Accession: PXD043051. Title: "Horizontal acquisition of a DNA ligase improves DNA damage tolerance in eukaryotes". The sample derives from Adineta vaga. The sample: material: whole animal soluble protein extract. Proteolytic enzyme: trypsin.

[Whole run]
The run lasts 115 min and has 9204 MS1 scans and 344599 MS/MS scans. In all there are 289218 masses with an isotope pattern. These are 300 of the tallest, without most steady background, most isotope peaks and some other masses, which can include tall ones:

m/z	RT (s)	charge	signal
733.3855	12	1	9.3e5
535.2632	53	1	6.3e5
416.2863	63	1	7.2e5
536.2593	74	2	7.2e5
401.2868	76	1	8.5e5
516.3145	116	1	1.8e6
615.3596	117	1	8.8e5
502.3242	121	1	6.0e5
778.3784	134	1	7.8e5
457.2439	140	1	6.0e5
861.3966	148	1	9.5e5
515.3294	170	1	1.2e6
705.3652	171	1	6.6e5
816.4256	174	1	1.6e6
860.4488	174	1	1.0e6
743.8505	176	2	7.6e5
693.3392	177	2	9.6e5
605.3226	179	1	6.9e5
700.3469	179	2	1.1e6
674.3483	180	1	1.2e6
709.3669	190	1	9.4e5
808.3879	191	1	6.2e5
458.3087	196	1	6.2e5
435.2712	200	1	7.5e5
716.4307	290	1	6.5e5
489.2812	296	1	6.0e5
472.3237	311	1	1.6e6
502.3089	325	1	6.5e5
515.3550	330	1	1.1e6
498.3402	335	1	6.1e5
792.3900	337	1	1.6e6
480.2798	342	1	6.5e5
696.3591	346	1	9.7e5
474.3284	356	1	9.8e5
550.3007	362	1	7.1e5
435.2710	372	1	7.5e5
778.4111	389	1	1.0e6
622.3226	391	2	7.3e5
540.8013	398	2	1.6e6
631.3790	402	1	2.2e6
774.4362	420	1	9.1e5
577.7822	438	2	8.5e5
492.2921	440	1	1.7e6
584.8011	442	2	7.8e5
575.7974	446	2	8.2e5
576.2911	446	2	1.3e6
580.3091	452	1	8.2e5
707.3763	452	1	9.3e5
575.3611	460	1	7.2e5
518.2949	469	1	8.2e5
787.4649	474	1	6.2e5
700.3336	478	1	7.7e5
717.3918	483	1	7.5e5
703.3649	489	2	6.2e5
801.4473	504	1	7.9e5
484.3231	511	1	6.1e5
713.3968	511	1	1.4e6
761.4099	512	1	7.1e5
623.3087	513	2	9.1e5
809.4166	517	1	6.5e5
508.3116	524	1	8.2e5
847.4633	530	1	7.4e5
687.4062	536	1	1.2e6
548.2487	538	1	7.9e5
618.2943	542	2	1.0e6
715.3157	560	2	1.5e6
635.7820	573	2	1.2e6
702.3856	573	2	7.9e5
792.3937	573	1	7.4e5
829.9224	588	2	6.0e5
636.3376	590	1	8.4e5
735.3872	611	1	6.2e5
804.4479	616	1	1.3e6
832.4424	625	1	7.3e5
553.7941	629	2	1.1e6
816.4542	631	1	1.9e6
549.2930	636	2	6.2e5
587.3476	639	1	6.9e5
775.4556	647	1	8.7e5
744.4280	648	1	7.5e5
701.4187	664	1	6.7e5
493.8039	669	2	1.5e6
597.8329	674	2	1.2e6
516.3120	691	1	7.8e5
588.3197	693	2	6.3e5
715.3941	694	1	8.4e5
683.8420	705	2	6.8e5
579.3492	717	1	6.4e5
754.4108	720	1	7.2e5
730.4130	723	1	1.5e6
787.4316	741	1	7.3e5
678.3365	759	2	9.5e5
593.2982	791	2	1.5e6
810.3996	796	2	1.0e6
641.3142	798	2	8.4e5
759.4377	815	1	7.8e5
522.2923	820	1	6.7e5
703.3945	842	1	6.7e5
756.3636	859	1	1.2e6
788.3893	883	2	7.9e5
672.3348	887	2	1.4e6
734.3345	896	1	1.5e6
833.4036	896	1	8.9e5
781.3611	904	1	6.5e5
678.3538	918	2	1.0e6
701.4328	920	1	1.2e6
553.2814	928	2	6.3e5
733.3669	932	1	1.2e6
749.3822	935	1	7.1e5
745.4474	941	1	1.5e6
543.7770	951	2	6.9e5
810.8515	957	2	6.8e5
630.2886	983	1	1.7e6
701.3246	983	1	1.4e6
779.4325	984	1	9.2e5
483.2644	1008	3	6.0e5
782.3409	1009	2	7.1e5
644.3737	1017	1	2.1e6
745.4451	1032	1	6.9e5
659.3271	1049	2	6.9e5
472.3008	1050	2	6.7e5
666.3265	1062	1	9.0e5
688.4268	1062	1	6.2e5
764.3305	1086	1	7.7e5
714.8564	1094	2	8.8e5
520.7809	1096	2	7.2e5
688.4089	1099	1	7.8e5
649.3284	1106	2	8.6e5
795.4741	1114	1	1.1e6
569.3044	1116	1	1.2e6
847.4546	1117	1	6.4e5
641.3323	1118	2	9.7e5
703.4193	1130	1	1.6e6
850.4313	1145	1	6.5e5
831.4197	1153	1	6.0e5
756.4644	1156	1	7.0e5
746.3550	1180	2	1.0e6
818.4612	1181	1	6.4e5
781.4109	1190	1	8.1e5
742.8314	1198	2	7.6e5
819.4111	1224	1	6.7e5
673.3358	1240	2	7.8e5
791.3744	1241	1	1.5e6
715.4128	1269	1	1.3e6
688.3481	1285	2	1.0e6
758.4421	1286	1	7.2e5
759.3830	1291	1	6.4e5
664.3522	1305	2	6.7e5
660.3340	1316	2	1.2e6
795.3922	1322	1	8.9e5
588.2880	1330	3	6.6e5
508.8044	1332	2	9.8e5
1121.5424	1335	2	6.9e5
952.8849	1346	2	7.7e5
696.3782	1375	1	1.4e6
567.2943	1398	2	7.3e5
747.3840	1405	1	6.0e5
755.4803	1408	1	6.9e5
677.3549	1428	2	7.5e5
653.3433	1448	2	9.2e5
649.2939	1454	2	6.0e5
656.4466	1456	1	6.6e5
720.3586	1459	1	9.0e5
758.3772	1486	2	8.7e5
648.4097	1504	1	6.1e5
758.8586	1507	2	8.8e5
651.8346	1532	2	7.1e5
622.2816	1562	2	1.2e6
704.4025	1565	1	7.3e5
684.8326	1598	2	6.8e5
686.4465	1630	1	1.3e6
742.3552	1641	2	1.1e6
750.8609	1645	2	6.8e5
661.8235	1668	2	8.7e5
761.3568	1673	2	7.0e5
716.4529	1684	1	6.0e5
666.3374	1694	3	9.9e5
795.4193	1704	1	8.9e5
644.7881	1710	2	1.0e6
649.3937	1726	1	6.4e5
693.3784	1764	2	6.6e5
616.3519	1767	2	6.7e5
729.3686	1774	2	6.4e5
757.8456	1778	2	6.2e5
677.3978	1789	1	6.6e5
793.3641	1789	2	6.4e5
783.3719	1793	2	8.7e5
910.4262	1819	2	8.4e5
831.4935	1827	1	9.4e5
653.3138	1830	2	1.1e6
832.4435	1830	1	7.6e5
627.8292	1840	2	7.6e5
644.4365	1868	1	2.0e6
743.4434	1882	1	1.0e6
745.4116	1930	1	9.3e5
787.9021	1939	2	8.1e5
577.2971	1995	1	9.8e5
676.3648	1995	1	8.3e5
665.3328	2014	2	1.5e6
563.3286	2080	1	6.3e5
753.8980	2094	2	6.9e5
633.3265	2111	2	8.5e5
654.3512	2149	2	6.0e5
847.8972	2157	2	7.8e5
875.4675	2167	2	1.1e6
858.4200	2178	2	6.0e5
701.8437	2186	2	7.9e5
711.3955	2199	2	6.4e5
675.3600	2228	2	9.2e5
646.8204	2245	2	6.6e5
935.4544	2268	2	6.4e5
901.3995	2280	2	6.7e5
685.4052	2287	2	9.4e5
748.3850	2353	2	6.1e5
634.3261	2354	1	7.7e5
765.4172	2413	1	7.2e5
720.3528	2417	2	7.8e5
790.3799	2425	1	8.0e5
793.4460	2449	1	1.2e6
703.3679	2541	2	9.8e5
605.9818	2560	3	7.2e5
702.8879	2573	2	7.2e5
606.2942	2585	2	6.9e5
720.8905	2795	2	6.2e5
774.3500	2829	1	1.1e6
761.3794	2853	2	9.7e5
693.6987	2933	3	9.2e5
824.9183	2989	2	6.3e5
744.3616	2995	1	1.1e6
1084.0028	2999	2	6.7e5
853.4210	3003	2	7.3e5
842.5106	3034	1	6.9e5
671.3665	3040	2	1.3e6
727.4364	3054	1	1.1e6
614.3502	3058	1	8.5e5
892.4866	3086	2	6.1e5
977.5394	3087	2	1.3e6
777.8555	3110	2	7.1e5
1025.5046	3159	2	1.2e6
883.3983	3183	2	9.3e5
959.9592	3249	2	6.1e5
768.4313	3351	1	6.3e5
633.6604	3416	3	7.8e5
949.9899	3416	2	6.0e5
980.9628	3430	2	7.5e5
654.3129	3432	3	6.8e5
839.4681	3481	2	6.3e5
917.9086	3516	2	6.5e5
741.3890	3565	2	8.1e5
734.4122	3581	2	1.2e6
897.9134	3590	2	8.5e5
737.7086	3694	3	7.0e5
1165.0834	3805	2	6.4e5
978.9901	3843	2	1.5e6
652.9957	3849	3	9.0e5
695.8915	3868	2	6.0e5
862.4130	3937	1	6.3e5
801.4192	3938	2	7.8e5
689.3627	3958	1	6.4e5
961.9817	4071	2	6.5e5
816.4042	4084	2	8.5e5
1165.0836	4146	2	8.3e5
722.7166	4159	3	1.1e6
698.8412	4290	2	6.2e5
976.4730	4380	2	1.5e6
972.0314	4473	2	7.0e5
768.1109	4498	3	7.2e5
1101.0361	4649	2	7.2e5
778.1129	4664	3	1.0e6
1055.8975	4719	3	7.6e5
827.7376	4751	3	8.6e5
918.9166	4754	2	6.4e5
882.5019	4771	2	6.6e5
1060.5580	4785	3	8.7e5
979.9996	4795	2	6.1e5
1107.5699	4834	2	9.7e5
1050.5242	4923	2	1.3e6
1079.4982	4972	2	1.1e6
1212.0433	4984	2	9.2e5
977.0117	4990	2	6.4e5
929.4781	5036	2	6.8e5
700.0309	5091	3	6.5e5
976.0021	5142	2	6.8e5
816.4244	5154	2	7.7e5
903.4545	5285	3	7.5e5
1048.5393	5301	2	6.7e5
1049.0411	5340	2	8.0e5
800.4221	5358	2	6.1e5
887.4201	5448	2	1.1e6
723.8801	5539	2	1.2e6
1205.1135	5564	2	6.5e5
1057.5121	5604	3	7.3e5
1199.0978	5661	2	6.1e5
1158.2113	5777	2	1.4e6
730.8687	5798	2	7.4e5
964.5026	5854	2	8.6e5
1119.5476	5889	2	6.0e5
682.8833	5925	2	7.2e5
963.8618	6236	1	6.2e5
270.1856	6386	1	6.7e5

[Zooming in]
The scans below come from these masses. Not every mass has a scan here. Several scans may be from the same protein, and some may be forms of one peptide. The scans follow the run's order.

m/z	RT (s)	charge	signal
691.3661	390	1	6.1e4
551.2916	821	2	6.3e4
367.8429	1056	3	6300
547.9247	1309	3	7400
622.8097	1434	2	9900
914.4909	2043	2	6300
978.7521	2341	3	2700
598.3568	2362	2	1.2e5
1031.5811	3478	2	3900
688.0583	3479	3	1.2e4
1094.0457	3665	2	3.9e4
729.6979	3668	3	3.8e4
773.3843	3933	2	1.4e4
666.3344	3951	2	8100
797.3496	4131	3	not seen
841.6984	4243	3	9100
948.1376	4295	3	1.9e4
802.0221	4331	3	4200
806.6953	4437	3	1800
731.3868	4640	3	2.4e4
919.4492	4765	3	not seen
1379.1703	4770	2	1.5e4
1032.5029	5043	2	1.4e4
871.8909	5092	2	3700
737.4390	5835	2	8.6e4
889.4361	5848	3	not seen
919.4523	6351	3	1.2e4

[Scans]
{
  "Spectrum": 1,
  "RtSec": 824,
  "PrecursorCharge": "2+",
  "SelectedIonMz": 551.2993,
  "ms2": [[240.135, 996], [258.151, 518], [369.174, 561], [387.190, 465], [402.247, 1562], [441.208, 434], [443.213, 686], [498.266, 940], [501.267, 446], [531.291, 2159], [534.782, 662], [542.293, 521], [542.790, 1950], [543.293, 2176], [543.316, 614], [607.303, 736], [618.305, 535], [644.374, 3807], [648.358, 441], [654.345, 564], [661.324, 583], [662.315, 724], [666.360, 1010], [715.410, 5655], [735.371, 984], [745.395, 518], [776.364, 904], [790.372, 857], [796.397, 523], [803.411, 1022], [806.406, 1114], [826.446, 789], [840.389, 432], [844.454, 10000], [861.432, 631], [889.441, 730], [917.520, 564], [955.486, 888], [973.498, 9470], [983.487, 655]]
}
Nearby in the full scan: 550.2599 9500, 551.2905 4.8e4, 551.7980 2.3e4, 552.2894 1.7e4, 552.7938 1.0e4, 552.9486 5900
Peak labels: y_3 +NIR 402.247, y_4 +E 531.291, y_5 +L 644.374, y_6 +A 715.410, y_7 +E 844.454, y_8 +E 973.498, b_3 +KEE 387.190, y_7-H2O 826.446, y_8-H2O 955.486, b_2-H2O 240.135, b_3-H2O 369.174, p-H2O++ 542.293, p-NH3++ 542.790, internal EEAL 443.213, p-NH3++ isotope 543.293
Best hit: KEEALENIR
Confidence: 99%

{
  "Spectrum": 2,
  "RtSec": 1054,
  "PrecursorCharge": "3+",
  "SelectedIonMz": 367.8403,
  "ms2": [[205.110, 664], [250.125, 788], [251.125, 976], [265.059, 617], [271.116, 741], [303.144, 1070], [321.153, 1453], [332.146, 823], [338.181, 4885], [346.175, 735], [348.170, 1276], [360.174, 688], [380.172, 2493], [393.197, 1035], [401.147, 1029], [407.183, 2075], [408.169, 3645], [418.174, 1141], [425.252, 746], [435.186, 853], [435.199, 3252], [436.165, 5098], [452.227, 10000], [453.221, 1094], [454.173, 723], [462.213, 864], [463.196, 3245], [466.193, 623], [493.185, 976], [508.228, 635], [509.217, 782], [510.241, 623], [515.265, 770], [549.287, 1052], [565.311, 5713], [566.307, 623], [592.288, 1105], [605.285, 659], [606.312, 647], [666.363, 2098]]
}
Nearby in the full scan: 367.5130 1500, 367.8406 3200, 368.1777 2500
Peak labels: none made
Best hit: no peptide assigned

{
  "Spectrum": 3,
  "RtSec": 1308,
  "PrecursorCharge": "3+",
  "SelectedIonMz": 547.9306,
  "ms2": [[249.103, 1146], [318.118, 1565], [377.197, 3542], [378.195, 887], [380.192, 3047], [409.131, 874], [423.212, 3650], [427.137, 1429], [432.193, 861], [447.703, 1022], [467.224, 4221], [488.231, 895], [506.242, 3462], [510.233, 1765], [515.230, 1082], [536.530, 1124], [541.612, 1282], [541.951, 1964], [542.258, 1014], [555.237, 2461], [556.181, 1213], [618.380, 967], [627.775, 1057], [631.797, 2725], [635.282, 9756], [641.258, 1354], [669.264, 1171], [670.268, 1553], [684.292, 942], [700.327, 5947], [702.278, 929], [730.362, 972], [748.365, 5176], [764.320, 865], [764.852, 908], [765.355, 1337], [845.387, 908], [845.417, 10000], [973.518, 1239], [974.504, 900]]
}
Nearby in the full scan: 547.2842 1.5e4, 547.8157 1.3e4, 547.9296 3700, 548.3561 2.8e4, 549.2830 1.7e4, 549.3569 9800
Peak labels: y_3 +AMR 377.197, y_4 +E 506.242, y_5 +E 635.282, y_6 +L 748.365, y_7 +P 845.417, y_7++ 423.212, y_8 +K 973.518, y_10++ +C(cam)E 631.797, y_11++ +H 700.327, y_12++ +E 764.852, y_12+++ 510.233, b_3 +LEH 380.192, b_5 +C(cam)E 669.264, b_7++ +KP 447.703, y_4-H2O 488.231, y_6-H2O 730.362, p-NH3+++ 542.258, internal EHC(cam)-H2O 409.131, internal EHC(cam) 427.137, internal C(cam)EKP 515.230, internal HC(cam)EK 555.237, internal EHC(cam)E 556.181, y_12++ isotope 765.355
Best hit: LEHC(cam)EKPLEEAMR
Confidence: 99%

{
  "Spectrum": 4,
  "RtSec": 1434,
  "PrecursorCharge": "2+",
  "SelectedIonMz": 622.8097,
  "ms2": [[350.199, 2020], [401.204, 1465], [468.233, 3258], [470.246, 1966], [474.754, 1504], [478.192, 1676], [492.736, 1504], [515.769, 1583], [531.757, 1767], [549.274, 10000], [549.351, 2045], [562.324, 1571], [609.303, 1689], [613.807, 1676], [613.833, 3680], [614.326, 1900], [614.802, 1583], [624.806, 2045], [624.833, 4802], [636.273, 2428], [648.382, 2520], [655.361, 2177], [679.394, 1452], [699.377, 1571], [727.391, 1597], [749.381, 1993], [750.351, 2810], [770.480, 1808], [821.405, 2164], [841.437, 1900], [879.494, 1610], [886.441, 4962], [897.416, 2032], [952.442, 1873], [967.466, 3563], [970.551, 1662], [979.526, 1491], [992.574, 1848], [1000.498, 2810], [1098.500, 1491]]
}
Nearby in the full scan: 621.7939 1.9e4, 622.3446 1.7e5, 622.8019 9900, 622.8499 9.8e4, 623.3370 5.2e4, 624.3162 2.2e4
Peak labels: y_7 749.381, y_8 +H 886.441, y_9 +N 1000.498, y_10++ +P 549.274, b_9 967.466, b_10 +M 1098.500, p-H2O++ 613.807, internal GETL 401.204, internal PNHGET 636.273
Best hit: FPNHGETLAMK
Confidence: 95%

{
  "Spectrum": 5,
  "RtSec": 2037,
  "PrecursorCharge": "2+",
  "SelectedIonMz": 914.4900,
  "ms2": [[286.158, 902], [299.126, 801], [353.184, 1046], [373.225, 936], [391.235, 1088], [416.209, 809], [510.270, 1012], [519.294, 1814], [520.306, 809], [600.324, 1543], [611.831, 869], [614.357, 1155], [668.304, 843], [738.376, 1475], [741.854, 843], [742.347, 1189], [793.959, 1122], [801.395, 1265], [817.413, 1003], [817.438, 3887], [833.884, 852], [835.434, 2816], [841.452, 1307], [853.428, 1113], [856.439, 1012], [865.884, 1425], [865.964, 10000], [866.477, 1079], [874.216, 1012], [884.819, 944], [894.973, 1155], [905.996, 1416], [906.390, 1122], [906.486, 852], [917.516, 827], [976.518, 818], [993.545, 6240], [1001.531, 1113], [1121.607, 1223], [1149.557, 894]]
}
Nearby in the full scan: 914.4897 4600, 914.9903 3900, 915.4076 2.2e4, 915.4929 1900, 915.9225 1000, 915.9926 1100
Peak labels: y_5 614.357, y_9 993.545, y_10 +Q 1121.607, y_11++ +T 611.831, y_15++ 817.438, y_16++ +P 865.964, b_4 391.235, b_5 +Q 519.294, b_8 +STQ 835.434, y_9-NH3 976.518, b_8-H2O 817.413
Best hit: PPPVQSTQPPGQQLPTR
Confidence: 99%

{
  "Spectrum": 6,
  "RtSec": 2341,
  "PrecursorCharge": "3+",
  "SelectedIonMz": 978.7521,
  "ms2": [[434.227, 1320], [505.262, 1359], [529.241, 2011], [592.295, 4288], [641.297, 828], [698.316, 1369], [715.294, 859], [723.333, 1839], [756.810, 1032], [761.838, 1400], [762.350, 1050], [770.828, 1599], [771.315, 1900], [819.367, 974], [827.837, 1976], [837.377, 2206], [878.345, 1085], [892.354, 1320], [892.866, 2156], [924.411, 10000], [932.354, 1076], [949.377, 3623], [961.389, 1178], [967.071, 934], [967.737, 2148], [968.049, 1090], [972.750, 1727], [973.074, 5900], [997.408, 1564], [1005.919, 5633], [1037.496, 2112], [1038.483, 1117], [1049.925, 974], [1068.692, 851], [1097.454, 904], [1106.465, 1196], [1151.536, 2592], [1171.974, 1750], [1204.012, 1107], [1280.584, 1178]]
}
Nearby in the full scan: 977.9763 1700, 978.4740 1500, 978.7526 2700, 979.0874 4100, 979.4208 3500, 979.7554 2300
Peak labels: none made
Best hit: no reliable match

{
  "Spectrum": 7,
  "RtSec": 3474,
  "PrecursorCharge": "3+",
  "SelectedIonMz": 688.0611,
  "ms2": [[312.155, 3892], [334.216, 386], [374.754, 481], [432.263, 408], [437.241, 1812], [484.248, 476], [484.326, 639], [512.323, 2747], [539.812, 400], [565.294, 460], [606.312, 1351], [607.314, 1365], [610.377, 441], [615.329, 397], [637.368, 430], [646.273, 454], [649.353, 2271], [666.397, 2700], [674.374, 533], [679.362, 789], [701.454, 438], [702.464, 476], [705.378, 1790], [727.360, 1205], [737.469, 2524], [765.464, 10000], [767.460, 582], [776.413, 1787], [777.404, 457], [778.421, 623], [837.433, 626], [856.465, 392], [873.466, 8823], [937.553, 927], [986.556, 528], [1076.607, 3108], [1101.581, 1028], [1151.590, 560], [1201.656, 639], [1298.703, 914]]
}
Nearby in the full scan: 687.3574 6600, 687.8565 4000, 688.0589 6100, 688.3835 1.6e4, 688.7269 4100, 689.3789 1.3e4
Peak labels: y_5 606.312, y_6 +V 705.378, y_7 +A 776.413, y_8 +P 873.466, y_8++ 437.241, y_9 +L 986.556, y_10 +D 1101.581, y_12++ +PV 649.353, b_5 512.323, b_7 +PG 666.397, b_8 +V 765.464, b_11 +PVD 1076.607, a_5 484.326, a_8 737.469, internal PVD 312.155
Best hit: KGVNLPGVPVDLPAVSEKDK
Confidence: 90%

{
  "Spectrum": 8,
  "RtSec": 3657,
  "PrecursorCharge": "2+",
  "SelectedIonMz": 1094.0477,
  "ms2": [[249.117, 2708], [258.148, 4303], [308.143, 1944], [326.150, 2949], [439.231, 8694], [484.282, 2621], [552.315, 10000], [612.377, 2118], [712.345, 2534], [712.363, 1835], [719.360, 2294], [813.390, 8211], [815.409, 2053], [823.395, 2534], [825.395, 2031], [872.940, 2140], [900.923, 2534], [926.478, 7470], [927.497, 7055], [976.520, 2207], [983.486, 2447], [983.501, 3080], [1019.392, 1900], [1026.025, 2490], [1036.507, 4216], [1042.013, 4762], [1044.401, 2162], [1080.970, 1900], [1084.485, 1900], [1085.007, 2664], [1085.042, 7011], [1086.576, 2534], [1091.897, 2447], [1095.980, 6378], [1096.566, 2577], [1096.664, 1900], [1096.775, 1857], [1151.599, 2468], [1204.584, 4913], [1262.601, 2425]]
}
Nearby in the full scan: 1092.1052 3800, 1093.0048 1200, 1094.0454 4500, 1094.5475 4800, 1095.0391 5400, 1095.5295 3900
Peak labels: y_9 1036.507, y_11 +PA 1204.584, b_3 +HTS 326.150, b_4 +I 439.231, b_5 +I 552.315, b_6 +C(cam) 712.345, b_7 +T 813.390, b_8 +L 926.478, b_9 +G 983.501, b_11 +PA 1151.599, y_2-H2O 258.148, b_16-H2O++ 825.395, p-H2O++ 1085.042
Best hit: HTSIIC(cam)TLGPASQSVDMLTK(fo)
Confidence: 25%
Alternatives: HTSIIC(cam)TLGPASQSVDMLT(fo)K [5%]

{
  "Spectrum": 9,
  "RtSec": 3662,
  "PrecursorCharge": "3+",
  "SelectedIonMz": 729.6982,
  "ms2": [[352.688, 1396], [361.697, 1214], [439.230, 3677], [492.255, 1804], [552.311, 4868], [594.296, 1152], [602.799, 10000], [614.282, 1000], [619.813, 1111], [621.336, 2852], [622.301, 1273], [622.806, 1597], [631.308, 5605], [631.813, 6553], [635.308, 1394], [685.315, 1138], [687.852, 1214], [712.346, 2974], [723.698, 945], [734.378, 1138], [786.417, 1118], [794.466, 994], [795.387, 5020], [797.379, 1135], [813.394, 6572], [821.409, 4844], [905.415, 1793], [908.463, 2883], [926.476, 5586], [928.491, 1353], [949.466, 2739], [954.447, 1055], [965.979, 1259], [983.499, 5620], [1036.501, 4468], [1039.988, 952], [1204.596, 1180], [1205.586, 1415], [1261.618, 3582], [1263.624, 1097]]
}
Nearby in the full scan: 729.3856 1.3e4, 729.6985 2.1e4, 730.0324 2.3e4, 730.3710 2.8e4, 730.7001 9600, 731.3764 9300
Peak labels: y_5 635.308, y_6 +V 734.378, y_7 +S 821.409, y_8 +Q 949.466, y_9 +S 1036.501, y_11 +PA 1204.596, y_11++ 602.799, y_12 +G 1261.618, y_12++ 631.308, y_13++ +L 687.852, b_4 439.230, b_5 +I 552.311, b_6 +C(cam) 712.346, b_7 +T 813.394, b_8 +L 926.476, b_9 +G 983.499, b_9++ 492.255, b_12++ +PAS 619.813, y_12-H2O++ 622.301, y_18-H2O++ 965.979, b_7-H2O 795.387, b_8-H2O 908.463, p-H2O+++ 723.698, y_12-H2O++ isotope 622.806, y_12++ isotope 631.813
Best hit: HTSIIC(cam)TLGPASQSVDMLT(fo)K
Confidence: 85%

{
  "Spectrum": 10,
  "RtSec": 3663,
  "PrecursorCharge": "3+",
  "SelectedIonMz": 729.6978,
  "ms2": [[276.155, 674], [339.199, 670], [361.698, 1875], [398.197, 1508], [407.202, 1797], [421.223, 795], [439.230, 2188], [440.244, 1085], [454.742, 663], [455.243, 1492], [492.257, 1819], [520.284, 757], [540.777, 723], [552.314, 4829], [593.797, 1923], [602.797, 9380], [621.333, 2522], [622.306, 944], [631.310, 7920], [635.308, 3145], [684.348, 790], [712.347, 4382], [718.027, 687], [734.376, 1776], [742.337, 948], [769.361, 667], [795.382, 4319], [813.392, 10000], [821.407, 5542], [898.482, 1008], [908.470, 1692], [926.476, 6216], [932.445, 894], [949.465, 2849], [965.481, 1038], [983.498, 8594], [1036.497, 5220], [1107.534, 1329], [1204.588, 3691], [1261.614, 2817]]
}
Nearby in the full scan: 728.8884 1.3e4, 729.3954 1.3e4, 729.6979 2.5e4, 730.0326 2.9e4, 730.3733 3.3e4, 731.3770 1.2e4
Same precursor as scan 9 and at about the same time. Shared peaks include scan 9's y_6, y_7, y_8, y_9, y_11, y_11++, y_12 and y_12++.
Peak labels: y_2 +T(fo)K 276.155, y_4 +ML 520.284, y_5 +D 635.308, y_6 +V 734.376, y_7 +S 821.407, y_8 +Q 949.465, y_9 +S 1036.497, y_10 +A 1107.534, y_11 +P 1204.588, y_11++ 602.797, y_12 +G 1261.614, y_12++ 631.310, b_4 439.230, b_5 +I 552.314, b_6 +C(cam) 712.347, b_7 +T 813.392, b_7++ 407.202, b_8 +L 926.476, b_9 +G 983.498, b_9++ 492.257, b_10++ +P 540.777, y_8-NH3 932.445, y_11-H2O++ 593.797, y_12-H2O++ 622.306, b_4-H2O 421.223, b_7-H2O 795.382, b_7-H2O++ 398.197, b_8-H2O 908.470, b_9-H2O 965.481, a_6 684.348, a_8 898.482
Best hit: HTSIIC(cam)TLGPASQSVDMLT(fo)K
Confidence: 90%

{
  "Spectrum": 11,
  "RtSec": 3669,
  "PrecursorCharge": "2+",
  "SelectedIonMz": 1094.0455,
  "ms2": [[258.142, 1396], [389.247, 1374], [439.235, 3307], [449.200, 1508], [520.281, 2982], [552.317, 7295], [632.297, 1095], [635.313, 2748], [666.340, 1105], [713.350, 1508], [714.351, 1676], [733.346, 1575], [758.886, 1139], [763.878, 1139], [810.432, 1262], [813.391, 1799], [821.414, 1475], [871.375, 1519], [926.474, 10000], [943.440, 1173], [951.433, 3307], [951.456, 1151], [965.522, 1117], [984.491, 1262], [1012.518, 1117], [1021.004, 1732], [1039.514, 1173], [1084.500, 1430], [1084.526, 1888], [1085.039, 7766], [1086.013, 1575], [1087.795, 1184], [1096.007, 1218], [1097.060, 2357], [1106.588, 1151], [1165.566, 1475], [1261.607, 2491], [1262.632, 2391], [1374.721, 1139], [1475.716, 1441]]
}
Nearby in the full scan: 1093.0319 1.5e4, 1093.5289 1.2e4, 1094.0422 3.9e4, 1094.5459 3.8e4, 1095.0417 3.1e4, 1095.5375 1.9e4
Peak labels: y_4 520.281, y_5 +D 635.313, y_7 +SV 821.414, y_12 1261.607, y_14 +TL 1475.716, b_4 439.235, b_5 +I 552.317, b_7 +C(cam)T 813.391, b_8 +L 926.474, b_19++ 1021.004, y_2-H2O 258.142, p-H2O++ 1085.039
Best hit: HTSIIC(cam)TLGPASQSVDMLT(fo)K
Confidence: 35%
Alternatives: HTSIIC(cam)TLGPASQSVDMLTK(fo) [5%]

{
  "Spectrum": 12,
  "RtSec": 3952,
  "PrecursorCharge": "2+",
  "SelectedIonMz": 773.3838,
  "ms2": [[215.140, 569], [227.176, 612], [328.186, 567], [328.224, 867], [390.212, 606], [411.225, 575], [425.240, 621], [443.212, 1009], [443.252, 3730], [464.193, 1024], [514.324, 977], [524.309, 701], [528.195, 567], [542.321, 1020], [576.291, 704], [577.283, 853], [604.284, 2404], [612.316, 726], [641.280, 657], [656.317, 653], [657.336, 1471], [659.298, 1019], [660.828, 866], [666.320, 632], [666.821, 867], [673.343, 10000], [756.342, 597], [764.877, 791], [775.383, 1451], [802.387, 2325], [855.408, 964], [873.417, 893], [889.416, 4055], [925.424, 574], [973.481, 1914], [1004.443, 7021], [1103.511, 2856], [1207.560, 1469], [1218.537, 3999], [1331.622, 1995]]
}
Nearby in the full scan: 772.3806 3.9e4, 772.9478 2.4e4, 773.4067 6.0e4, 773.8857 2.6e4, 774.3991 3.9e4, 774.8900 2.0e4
Peak labels: y_3 +NTR 390.212, y_4 +W 576.291, y_5 +P 673.343, y_6 +E 802.387, y_7 +S 889.416, y_8 +D 1004.443, y_9 +V 1103.511, y_10 +D 1218.537, y_11 +L 1331.622, y_11++ 666.320, b_2 +TL 215.140, b_3 +L 328.224, b_4 +D 443.252, b_5 +V 542.321, b_6 +D 657.336, b_8 +SE 873.417, y_5-NH3 656.317, b_4-H2O 425.240, b_5-H2O 524.309, b_8-H2O 855.408, a_5 514.324, p-NH3++ 764.877, internal LL 227.176, internal LDV 328.186, internal LDVD 443.212, y_11++ isotope 666.821
Best hit: TLLDVDSEPWNTR
Confidence: 99%

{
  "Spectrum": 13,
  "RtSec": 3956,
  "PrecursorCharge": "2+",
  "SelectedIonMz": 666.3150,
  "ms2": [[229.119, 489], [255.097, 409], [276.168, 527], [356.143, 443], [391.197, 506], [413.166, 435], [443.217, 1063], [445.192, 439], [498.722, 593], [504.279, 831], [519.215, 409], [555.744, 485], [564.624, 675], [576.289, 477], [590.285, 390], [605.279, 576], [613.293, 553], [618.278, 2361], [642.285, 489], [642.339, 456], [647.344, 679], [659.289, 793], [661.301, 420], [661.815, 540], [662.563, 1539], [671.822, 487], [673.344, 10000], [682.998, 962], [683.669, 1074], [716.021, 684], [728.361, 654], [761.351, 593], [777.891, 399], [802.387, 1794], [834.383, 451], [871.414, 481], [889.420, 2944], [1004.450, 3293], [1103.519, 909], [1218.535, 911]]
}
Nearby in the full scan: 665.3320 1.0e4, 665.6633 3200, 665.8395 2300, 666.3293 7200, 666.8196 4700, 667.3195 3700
Against scan 12, this peptide measures about 214.14 Da lighter. The peaks in common include scan 12's y_4, y_5, y_6, y_7, y_8, y_9 and y_10. Moved by the same mass: that scan's b_4 to 229.119 (b_2 here), b_8 to 659.289 (b_6 here).
Peak labels: y_2 +TR 276.168, y_4 +WN 576.289, y_5 +P 673.344, y_6 +E 802.387, y_7 +S 889.420, y_8 +D 1004.450, y_9 +V 1103.519, y_10 +D 1218.535, b_2 +LD 229.119, b_4 +VD 443.217, b_6 +SE 659.289, y_7-H2O 871.414
Best hit: LDVDSEPWNTR
Confidence: 99%

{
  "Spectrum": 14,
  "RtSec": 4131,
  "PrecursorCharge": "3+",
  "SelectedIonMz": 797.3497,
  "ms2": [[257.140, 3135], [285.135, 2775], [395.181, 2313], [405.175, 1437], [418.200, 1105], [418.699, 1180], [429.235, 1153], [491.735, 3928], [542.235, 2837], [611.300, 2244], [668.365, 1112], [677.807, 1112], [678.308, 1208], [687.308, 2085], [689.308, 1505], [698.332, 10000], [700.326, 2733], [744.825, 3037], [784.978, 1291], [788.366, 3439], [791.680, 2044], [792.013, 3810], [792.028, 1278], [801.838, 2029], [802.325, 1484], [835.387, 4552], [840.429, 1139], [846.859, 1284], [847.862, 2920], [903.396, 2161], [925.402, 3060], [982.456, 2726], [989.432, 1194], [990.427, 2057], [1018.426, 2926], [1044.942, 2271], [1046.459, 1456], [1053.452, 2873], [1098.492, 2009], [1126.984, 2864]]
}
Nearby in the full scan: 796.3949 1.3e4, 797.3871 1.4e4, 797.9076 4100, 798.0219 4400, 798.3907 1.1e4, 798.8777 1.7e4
Peak labels: y_4 611.300, y_5 +S 698.332, y_6 +H 835.387, y_6++ 418.200, y_7 +F 982.456, y_7++ 491.735, y_12++ 801.838, y_15++ +EFV 989.432, y_16++ +Q 1053.452, y_17++ +F 1126.984, b_2 +HF 285.135, b_4 +QE 542.235, b_5 +F 689.308, b_6 +V 788.366, b_7 +D 903.396, b_8 +D 1018.426, b_13++ 846.859, y_10-H2O++ 677.807, y_10-NH3++ 678.308, y_16-NH3++ 1044.942, b_3-H2O 395.181, a_2 257.140, a_8 990.427, p-NH3+++ 791.680, internal FQE 405.175, y_6++ isotope 418.699, p-NH3+++ isotope 792.013
Best hit: HFQEFVDDQFDFHSYC(cam)LR
Confidence: 99%

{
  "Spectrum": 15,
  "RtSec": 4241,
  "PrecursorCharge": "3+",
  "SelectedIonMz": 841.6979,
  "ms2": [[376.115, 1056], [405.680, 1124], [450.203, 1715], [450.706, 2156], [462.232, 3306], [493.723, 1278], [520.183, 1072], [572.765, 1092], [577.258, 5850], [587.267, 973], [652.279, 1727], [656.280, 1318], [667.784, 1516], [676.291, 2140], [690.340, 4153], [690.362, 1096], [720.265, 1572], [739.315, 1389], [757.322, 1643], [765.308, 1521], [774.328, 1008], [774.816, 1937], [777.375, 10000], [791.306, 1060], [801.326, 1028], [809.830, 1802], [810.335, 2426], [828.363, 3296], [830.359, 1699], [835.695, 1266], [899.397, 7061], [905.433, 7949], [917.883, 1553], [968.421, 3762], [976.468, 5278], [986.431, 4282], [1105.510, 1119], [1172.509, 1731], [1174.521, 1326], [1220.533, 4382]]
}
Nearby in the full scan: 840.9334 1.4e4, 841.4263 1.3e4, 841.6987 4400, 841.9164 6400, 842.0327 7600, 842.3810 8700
Peak labels: y_4 462.232, y_5 +D 577.258, y_6 +L 690.340, y_7 +S 777.375, y_8 +Q 905.433, y_9 +A 976.468, y_10 +E 1105.510, y_11 +D 1220.533, y_12++ +M 676.291, b_6 656.280, b_7 +T 757.322, b_8 +A 828.363, b_9 +A 899.397, b_9++ 450.203, b_10 +S 986.431, b_10++ 493.723, b_11 +W 1172.509, b_12++ +M 652.279, b_15++ +DEA 809.830, y_12-NH3++ 667.784, b_7-H2O 739.315, b_8-H2O++ 405.680, b_10-H2O 968.421, b_14-H2O++ 765.308, b_15-NH3++ 801.326, p-H2O+++ 835.695, internal MDE 376.115, internal SWMD 520.183, b_15++ isotope 810.335
Best hit: HAGDFQTAASWMDEAQSLDTADR
Confidence: 99%

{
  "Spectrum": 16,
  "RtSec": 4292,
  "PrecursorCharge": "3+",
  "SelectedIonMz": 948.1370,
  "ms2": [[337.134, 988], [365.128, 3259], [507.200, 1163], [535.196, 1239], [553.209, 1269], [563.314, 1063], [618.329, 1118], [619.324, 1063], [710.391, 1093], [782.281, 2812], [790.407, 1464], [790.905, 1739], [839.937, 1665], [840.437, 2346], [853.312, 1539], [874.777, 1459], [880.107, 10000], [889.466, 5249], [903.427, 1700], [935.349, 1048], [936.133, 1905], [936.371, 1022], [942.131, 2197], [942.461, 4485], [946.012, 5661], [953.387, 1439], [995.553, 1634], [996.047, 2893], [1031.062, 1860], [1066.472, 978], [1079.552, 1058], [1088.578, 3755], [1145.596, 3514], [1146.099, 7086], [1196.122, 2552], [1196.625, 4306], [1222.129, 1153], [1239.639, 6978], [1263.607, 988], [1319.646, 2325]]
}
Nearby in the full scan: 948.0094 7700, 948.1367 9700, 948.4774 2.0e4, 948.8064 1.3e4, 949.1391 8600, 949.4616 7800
Peak labels: y_10 1079.552, y_11++ +R 618.329, y_14++ +TGW 790.407, y_15++ +V 839.937, y_16++ +V 889.466, y_17++ +I 946.012, y_18++ +V 995.553, y_19++ +A 1031.062, y_21++ +GD(cam) 1145.596, y_22++ +T 1196.122, y_23++ +S 1239.639, y_24++ +C(cam) 1319.646, y_24+++ 880.107, b_3 +GFC(cam) 365.128, b_5 +ST 553.209, b_7 +GD(cam) 782.281, b_8 +A 853.312, b_12 1263.607, b_5-H2O 535.196, a_3 337.134, p-H2O+++ 942.131, p-NH3+++ 942.461, y_14++ isotope 790.905, y_15++ isotope 840.437, y_18++ isotope 996.047, y_21++ isotope 1146.099, y_22++ isotope 1196.625
Best hit: GFC(cam)STGD(cam)AVIVVTGWRPGYGTTNTLR
Confidence: 30%

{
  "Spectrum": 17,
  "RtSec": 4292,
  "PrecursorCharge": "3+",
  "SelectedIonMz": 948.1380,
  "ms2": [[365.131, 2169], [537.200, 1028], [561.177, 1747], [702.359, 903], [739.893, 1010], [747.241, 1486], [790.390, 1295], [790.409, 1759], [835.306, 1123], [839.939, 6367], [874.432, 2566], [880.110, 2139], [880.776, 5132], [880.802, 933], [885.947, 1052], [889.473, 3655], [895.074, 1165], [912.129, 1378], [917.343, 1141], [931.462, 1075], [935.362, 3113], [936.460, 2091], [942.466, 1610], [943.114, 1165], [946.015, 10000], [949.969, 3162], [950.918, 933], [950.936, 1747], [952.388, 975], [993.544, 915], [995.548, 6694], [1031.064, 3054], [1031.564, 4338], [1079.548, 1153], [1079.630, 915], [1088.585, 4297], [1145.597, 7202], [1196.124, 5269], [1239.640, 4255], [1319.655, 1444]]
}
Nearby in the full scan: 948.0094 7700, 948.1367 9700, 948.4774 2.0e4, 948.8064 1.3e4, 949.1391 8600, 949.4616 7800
Peak labels: y_10 1079.548, y_14++ 790.409, y_15++ +V 839.939, y_16++ +V 889.473, y_17++ +I 946.015, y_18++ +V 995.548, y_19++ +A 1031.064, y_21++ +GD(cam) 1145.597, y_22++ +T 1196.124, y_23++ +S 1239.640, y_24++ +C(cam) 1319.655, y_24+++ 880.110, b_3 +GFC(cam) 365.131, b_9 952.388, y_12-H2O++ 702.359, b_8-H2O 835.306, p-NH3+++ 942.466, y_19++ isotope 1031.564
Best hit: GFC(cam)STGD(cam)AVIVVTGWRPGYGTTNTLR
Confidence: 35%

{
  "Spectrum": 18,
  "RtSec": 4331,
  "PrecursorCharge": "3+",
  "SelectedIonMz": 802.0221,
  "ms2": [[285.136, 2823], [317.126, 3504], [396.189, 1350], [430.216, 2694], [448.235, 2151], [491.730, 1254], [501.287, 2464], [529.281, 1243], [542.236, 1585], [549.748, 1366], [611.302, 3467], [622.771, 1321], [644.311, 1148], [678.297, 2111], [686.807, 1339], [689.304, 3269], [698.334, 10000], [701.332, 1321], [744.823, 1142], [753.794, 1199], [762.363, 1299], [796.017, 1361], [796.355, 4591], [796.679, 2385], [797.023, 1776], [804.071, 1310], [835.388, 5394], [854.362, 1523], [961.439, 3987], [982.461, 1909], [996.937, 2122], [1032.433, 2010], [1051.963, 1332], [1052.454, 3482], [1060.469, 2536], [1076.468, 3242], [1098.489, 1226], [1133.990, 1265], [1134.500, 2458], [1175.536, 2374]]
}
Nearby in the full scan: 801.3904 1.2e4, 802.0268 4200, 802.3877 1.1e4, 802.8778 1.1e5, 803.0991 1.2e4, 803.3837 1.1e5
Peak labels: none made
Best hit: none found

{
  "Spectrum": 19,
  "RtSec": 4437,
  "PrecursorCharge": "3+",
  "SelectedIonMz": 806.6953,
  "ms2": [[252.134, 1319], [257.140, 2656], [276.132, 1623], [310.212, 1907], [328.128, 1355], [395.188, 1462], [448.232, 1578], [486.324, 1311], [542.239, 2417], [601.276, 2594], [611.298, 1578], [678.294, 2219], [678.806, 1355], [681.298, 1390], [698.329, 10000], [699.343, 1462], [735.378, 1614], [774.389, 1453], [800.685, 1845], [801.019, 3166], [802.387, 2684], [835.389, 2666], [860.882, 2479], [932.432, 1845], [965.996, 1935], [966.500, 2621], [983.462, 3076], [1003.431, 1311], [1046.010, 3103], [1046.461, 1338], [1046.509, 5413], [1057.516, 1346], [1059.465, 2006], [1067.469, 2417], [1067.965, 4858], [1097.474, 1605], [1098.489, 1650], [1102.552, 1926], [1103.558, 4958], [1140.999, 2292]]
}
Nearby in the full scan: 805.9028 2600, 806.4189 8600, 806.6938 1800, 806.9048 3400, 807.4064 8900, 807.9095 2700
Peak labels: y_3 +C(cam)LR 448.232, y_4 +Y 611.298, y_5 +S 698.329, y_6 +H 835.389, y_8 +DF 1097.474, y_15++ 1003.431, y_16++ +Q 1067.469, y_17++ +F 1140.999, b_4 542.239, b_6 +FI 802.387, b_8 +ED 1046.461, b_13++ 860.882, y_5-NH3 681.298, y_10-NH3++ 678.294, b_3-H2O 395.188, a_2 257.140, a_6 774.389, p-H2O+++ 800.685, p-NH3+++ 801.019, internal FQ 276.132, y_16++ isotope 1067.965
Best hit: HFQEFIEDQFDFHSYC(cam)LR
Confidence: 99%

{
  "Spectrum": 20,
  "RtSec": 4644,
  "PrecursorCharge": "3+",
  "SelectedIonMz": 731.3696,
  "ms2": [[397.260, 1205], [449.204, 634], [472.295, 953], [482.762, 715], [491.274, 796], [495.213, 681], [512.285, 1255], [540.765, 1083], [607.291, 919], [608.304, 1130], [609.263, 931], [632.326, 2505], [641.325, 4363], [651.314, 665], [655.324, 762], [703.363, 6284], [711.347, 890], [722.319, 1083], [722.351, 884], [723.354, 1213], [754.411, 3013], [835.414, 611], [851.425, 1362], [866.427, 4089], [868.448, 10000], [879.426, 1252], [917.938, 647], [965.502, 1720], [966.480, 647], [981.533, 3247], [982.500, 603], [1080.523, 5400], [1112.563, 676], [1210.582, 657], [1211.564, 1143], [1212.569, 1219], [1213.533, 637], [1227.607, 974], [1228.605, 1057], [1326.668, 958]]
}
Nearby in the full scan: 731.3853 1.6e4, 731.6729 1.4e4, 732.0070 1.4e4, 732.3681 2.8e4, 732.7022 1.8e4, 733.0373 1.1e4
Peak labels: y_3 +HIK 397.260, y_4 +D 512.285, y_5 +E 641.325, y_6 +L 754.411, y_7 +N 868.448, y_8 +L 981.533, y_8++ 491.274, y_10 +DM 1227.607, y_11 +V 1326.668, b_4 472.295, b_5 +C(cam) 632.326, b_6 +A 703.363, b_7 +Y 866.427, b_8 +V 965.502, b_9 +D 1080.523, b_9++ 540.765, b_10 +M 1211.564, y_7-NH3 851.425, y_8-NH3++ 482.762, y_10-NH3 1210.582, y_11-NH3++ 655.324, internal AYVD 449.204, b_10 isotope 1212.569, y_10 isotope 1228.605
Best hit: KMVLC(cam)AYVDMLNLEDHIK
Confidence: 99%

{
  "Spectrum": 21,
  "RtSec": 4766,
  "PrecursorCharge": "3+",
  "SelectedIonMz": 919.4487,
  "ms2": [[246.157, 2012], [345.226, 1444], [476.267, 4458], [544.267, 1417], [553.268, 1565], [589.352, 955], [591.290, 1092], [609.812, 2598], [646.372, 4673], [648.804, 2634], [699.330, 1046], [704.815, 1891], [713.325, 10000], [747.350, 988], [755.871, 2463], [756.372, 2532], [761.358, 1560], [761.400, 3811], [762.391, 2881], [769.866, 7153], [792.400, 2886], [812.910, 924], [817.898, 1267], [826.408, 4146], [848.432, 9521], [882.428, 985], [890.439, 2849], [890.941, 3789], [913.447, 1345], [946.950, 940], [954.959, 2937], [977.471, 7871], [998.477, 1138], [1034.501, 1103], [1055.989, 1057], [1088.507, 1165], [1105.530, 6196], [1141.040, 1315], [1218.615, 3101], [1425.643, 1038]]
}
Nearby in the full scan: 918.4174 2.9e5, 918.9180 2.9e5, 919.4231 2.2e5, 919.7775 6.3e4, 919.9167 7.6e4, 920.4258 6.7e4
Peak labels: y_2 +AR 246.157, y_3 +V 345.226, y_8 848.432, y_9 +E 977.471, y_10 +Q 1105.530, y_10++ 553.268, y_11 +L 1218.615, y_11++ 609.812, b_7 792.400, b_9 +QN 1034.501, b_10++ +F 591.290, b_11++ +D 648.804, b_12 +E 1425.643, b_12++ 713.325, b_13++ +I 769.866, b_14++ +L 826.408, b_15++ +Q 890.439, b_16++ +E 954.959, y_10-NH3 1088.507, y_10-H2O++ 544.267, b_12-NH3++ 704.815, b_13-NH3++ 761.358, b_14-NH3++ 817.898, p-H2O+++ 913.447, b_15++ isotope 890.941
Best hit: IENHQGIQNFDEILQEADGIM(ox)VAR
Confidence: 90%

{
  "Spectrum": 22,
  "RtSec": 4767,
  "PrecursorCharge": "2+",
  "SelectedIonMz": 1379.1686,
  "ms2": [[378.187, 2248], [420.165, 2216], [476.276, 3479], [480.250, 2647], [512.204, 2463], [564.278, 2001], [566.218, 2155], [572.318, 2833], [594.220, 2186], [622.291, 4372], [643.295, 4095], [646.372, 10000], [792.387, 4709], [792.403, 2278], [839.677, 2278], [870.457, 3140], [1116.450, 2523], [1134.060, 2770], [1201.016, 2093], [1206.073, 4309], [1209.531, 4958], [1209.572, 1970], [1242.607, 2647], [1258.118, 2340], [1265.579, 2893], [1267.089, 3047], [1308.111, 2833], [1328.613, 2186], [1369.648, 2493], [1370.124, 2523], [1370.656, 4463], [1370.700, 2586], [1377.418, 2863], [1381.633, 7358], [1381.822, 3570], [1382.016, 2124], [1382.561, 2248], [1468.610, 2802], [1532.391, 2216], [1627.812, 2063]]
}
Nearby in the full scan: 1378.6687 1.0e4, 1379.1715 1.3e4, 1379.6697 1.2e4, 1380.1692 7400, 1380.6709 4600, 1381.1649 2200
Peak labels: none made
Best hit: unknown

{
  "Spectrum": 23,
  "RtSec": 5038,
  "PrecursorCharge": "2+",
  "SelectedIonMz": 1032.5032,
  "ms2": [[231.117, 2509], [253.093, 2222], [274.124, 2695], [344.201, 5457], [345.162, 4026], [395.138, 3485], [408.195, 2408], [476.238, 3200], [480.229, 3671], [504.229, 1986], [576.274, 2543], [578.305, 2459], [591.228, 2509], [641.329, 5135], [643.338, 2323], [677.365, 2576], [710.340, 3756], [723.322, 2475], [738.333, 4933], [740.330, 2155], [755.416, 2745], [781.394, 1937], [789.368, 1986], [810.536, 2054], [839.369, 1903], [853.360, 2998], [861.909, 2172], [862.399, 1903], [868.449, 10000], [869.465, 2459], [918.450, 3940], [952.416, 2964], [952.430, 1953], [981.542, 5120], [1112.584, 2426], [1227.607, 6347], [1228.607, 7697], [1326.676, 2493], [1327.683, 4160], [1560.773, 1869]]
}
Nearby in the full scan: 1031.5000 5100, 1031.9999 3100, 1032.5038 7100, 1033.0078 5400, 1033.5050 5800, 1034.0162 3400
Compared with scan 20, the neutral mass is about 128.10 Da lighter. The peaks in common include that scan's y_5, y_7, y_8, y_10 and y_11. Shifted by that mass: scan 20's b_4 to 344.201 (b_3 here), b_5 to 504.229 (b_4 here), b_7 to 738.333 (b_6 here), b_9 to 952.430 (b_8 here).
Peak labels: y_5 641.329, y_7 +NL 868.449, y_8 +L 981.542, y_9 +M 1112.584, y_10 +D 1227.607, y_11 +V 1326.676, y_13 +AY 1560.773, b_2 +MV 231.117, b_3 +L 344.201, b_4 +C(cam) 504.229, b_6 +AY 738.333, b_8 +VD 952.430, a_4 476.238, a_6 710.340, internal LC(cam)A 345.162, internal C(cam)AY 395.138, y_10 isotope 1228.607
Best hit: MVLC(cam)AYVDMLNLEDHIK
Confidence: 99%

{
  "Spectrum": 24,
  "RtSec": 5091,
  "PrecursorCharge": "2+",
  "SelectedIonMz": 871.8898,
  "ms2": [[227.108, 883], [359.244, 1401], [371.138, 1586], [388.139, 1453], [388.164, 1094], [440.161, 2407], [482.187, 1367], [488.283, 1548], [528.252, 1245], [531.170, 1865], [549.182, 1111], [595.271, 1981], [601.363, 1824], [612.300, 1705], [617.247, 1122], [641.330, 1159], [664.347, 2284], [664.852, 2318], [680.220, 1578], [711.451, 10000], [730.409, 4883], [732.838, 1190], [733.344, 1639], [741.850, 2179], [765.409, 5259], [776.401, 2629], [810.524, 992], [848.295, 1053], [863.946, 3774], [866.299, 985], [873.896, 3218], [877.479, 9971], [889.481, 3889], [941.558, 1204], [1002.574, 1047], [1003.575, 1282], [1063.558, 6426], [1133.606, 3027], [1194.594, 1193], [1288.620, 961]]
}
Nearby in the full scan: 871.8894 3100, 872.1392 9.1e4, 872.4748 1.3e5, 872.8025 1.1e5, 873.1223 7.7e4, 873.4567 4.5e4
Peak labels: y_3 +IAR 359.244, y_4 +E 488.283, y_5 +L 601.363, y_6 +E 730.409, y_7 +F 877.479, y_8 +W 1063.558, y_9 +M 1194.594, y_11++ +QC(cam) 741.850, b_4 549.182, b_5 +M 680.220, b_6 +W 866.299, y_11-H2O++ 732.838, b_3-H2O 371.138, b_4-H2O 531.170, b_6-H2O 848.295, y_11-H2O++ isotope 733.344
Best hit: EMQC(cam)MWFELEIAR
Confidence: 99%

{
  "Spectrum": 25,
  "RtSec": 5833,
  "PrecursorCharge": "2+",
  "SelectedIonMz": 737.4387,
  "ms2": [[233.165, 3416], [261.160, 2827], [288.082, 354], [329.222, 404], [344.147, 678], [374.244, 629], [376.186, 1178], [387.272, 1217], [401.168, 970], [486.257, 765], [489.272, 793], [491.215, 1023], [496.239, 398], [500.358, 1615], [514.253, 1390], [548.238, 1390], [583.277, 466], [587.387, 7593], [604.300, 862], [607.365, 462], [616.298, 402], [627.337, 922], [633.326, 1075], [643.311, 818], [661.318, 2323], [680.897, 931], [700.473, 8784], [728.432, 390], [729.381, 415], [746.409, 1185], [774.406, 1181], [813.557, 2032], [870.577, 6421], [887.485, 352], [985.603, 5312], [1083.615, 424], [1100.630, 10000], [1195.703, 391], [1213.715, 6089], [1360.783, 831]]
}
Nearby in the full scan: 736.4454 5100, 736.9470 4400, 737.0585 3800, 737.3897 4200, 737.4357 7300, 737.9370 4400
Peak labels: y_5 587.387, y_6 +I 700.473, y_7 +L 813.557, y_8 +G 870.577, y_9 +D 985.603, y_10 +D 1100.630, y_11 +I 1213.715, y_11++ 607.365, y_12 +F 1360.783, y_12++ 680.897, b_2 +IF 261.160, b_3 +I 374.244, b_4 +D 489.272, b_5 +D 604.300, b_6 +G 661.318, b_7 +L 774.406, b_8 +I 887.485, y_10-NH3 1083.615, y_11-H2O 1195.703, b_6-H2O 643.311, a_2 233.165, a_6 633.326, p-H2O++ 728.432, internal IDD 344.147, internal IDDG 401.168, internal FIDD 491.215
Best hit: IFIDDGLIS(fo)LLVK
Confidence: 30%

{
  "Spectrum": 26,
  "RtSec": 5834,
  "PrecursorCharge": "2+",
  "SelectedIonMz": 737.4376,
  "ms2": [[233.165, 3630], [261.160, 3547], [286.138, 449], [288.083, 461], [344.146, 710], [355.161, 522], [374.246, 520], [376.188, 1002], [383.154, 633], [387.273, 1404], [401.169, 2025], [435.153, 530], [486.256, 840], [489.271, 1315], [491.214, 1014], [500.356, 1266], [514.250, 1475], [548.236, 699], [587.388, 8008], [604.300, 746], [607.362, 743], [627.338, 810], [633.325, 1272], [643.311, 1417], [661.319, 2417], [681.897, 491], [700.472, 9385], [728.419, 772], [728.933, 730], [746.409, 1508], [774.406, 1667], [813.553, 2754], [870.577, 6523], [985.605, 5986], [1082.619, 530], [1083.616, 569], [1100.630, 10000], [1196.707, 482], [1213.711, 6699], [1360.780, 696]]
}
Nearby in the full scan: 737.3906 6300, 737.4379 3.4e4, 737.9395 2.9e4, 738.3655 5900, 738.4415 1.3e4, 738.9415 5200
Peak labels: y_5 587.388, y_6 +I 700.472, y_7 +L 813.553, y_8 +G 870.577, y_9 +D 985.605, y_10 +D 1100.630, y_11 +I 1213.711, y_11++ 607.362, y_12 +F 1360.780, b_2 +IF 261.160, b_3 +I 374.246, b_4 +D 489.271, b_5 +D 604.300, b_6 +G 661.319, b_7 +L 774.406, y_10-H2O 1082.619, y_10-NH3 1083.616, y_11-NH3 1196.707, b_6-H2O 643.311, a_2 233.165, a_6 633.325, a_7 746.409, p-H2O++ 728.419, p-NH3++ 728.933, internal DDG 288.083, internal IDD 344.146, internal FID 376.188, internal IDDG 401.169, internal FIDD 491.214
Best hit: IFIDDGLIS(fo)LLVK
Confidence: 65%

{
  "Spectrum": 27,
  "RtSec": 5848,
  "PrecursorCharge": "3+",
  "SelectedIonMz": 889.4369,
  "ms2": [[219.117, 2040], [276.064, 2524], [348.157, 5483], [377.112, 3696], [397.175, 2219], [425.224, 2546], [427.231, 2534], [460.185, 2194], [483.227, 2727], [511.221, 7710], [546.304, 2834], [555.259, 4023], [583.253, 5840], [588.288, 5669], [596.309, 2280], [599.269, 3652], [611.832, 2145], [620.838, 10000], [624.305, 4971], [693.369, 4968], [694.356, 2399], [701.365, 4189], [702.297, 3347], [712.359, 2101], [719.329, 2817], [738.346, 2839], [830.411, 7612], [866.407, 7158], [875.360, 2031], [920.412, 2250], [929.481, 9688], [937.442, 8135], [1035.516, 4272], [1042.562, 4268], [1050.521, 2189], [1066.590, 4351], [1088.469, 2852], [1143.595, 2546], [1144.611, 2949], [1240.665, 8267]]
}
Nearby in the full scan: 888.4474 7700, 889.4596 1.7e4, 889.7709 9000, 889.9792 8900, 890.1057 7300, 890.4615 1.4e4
Peak labels: y_3 +MFK 425.224, y_4 +Y 588.288, y_5 +L 701.365, y_6 +E 830.411, y_7 +V 929.481, y_8 +L 1042.562, y_9 +T 1143.595, y_10 +P 1240.665, y_10++ 620.838, b_2 +AF 219.117, b_3 +E 348.157, b_4 +Y 511.221, b_5 +I 624.305, b_6 +N 738.346, b_7 +Q 866.407, b_8 +A 937.442, b_9 +I 1050.521, y_10-H2O++ 611.832, b_8-NH3 920.412, a_4 483.227, a_5 596.309, internal C(cam)D 276.064, internal C(cam)DT 377.112, internal INQA 427.231, internal AIC(cam)D 460.185
Best hit: AFEYINQAIC(cam)DTPTLVELYMFK
Confidence: 99%

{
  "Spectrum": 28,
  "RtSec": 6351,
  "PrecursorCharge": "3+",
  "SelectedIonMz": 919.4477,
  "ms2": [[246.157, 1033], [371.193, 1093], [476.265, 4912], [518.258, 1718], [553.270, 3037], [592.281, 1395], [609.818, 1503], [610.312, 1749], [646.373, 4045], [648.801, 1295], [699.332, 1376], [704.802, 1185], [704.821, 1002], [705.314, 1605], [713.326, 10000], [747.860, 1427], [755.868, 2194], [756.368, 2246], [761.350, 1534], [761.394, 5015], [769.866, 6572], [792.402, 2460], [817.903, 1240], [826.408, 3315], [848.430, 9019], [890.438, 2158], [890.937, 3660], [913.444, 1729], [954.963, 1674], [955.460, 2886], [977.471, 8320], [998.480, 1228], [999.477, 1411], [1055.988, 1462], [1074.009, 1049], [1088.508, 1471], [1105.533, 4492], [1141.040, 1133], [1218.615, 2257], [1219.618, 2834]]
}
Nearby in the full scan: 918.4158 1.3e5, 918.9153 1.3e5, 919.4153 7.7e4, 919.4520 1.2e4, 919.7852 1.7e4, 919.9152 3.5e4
The same precursor as scan 21, but 26 min later. Recurring here: scan 21's b_16++, y_2, y_8, y_9, y_10, y_10++, y_11 and y_11++.
Peak labels: y_2 +AR 246.157, y_8 848.430, y_9 +E 977.471, y_10 +Q 1105.533, y_10++ 553.270, y_11 +L 1218.615, y_11++ 609.818, b_7 792.402, b_11++ 648.801, b_12++ +E 713.326, b_13++ +I 769.866, b_14++ +L 826.408, b_15++ +Q 890.438, b_16++ +E 954.963, y_10-NH3 1088.508, b_13-NH3++ 761.350, p-H2O+++ 913.444, internal LQE 371.193, b_15++ isotope 890.937, b_16++ isotope 955.460, y_11 isotope 1219.618
Best hit: IENHQGIQNFDEILQEADGIM(ox)VAR
Confidence: 90%

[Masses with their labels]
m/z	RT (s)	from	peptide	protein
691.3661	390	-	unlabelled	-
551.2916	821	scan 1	KEEALENIR	Uncharacterized protein (A0A813WWC6)
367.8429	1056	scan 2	unlabelled	-
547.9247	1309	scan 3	LEHC(cam)EKPLEEAMR	Uncharacterized protein (A0A813WWC6)
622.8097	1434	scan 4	FPNHGETLAMK	Uncharacterized protein (A0A813WWC6)
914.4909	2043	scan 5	PPPVQSTQPPGQQLPTR	Uncharacterized protein (A0A813WWC6)
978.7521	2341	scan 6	unlabelled	-
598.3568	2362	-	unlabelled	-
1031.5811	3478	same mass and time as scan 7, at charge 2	KGVNLPGVPVDLPAVSEKDK	Pyruvate kinase (A0A814FSY5)
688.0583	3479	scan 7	KGVNLPGVPVDLPAVSEKDK	Pyruvate kinase (A0A814FSY5)
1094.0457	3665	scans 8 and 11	HTSIIC(cam)TLGPASQSVDMLT(fo)K (only a guess)	Pyruvate kinase (A0A814FSY5), if the peptide is right
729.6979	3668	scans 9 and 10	HTSIIC(cam)TLGPASQSVDMLT(fo)K	Pyruvate kinase (A0A814FSY5)
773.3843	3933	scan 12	TLLDVDSEPWNTR	Pyruvate kinase (A0A814FSY5)
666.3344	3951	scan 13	LDVDSEPWNTR	Pyruvate kinase (A0A814FSY5)
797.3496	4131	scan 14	HFQEFVDDQFDFHSYC(cam)LR	Uncharacterized protein (A0A813WWC6)
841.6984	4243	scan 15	HAGDFQTAASWMDEAQSLDTADR	Uncharacterized protein (A0A813WWC6)
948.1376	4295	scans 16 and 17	GFC(cam)STGD(cam)AVIVVTGWRPGYGTTNTLR (only a guess)	Pyruvate kinase (A0A814FSY5), if the peptide is right
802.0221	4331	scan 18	unlabelled	-
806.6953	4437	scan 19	HFQEFIEDQFDFHSYC(cam)LR	a variant or close relative of Uncharacterized protein (A0A813WWC6)
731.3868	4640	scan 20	KMVLC(cam)AYVDMLNLEDHIK	Uncharacterized protein (A0A813WWC6)
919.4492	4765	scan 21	IENHQGIQNFDEILQEADGIM(ox)VAR	Pyruvate kinase (A0A814FSY5)
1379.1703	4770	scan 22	unlabelled	-
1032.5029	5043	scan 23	MVLC(cam)AYVDMLNLEDHIK	Uncharacterized protein (A0A813WWC6)
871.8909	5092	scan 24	EMQC(cam)MWFELEIAR	Uncharacterized protein (A0A813WWC6)
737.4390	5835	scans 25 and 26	IFIDDGLIS(fo)LLVK (uncertain)	Pyruvate kinase (A0A814FSY5), if the peptide is right
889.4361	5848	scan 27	AFEYINQAIC(cam)DTPTLVELYMFK	Uncharacterized protein (A0A813WWC6)
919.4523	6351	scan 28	IENHQGIQNFDEILQEADGIM(ox)VAR	Pyruvate kinase (A0A814FSY5)

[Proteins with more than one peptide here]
- Scans 1, 3, 4, 5, 14, 15, 19, 20, 23, 24 and 27: 11 peptides of Uncharacterized protein (EDS130_LOCUS7582, A0A813WWC6, Adineta ricciae) or of its close relatives.
- Scans 7, 9, 10, 12, 13, 21 and 28: 5 peptides of Pyruvate kinase (IZO911_LOCUS16748, A0A814FSY5, Adineta steineri). These scans cover residues 69-101, 244-263 and 308-331 of its 595 residues. Scans 8, 11, 16, 17, 25 and 26 may belong here too.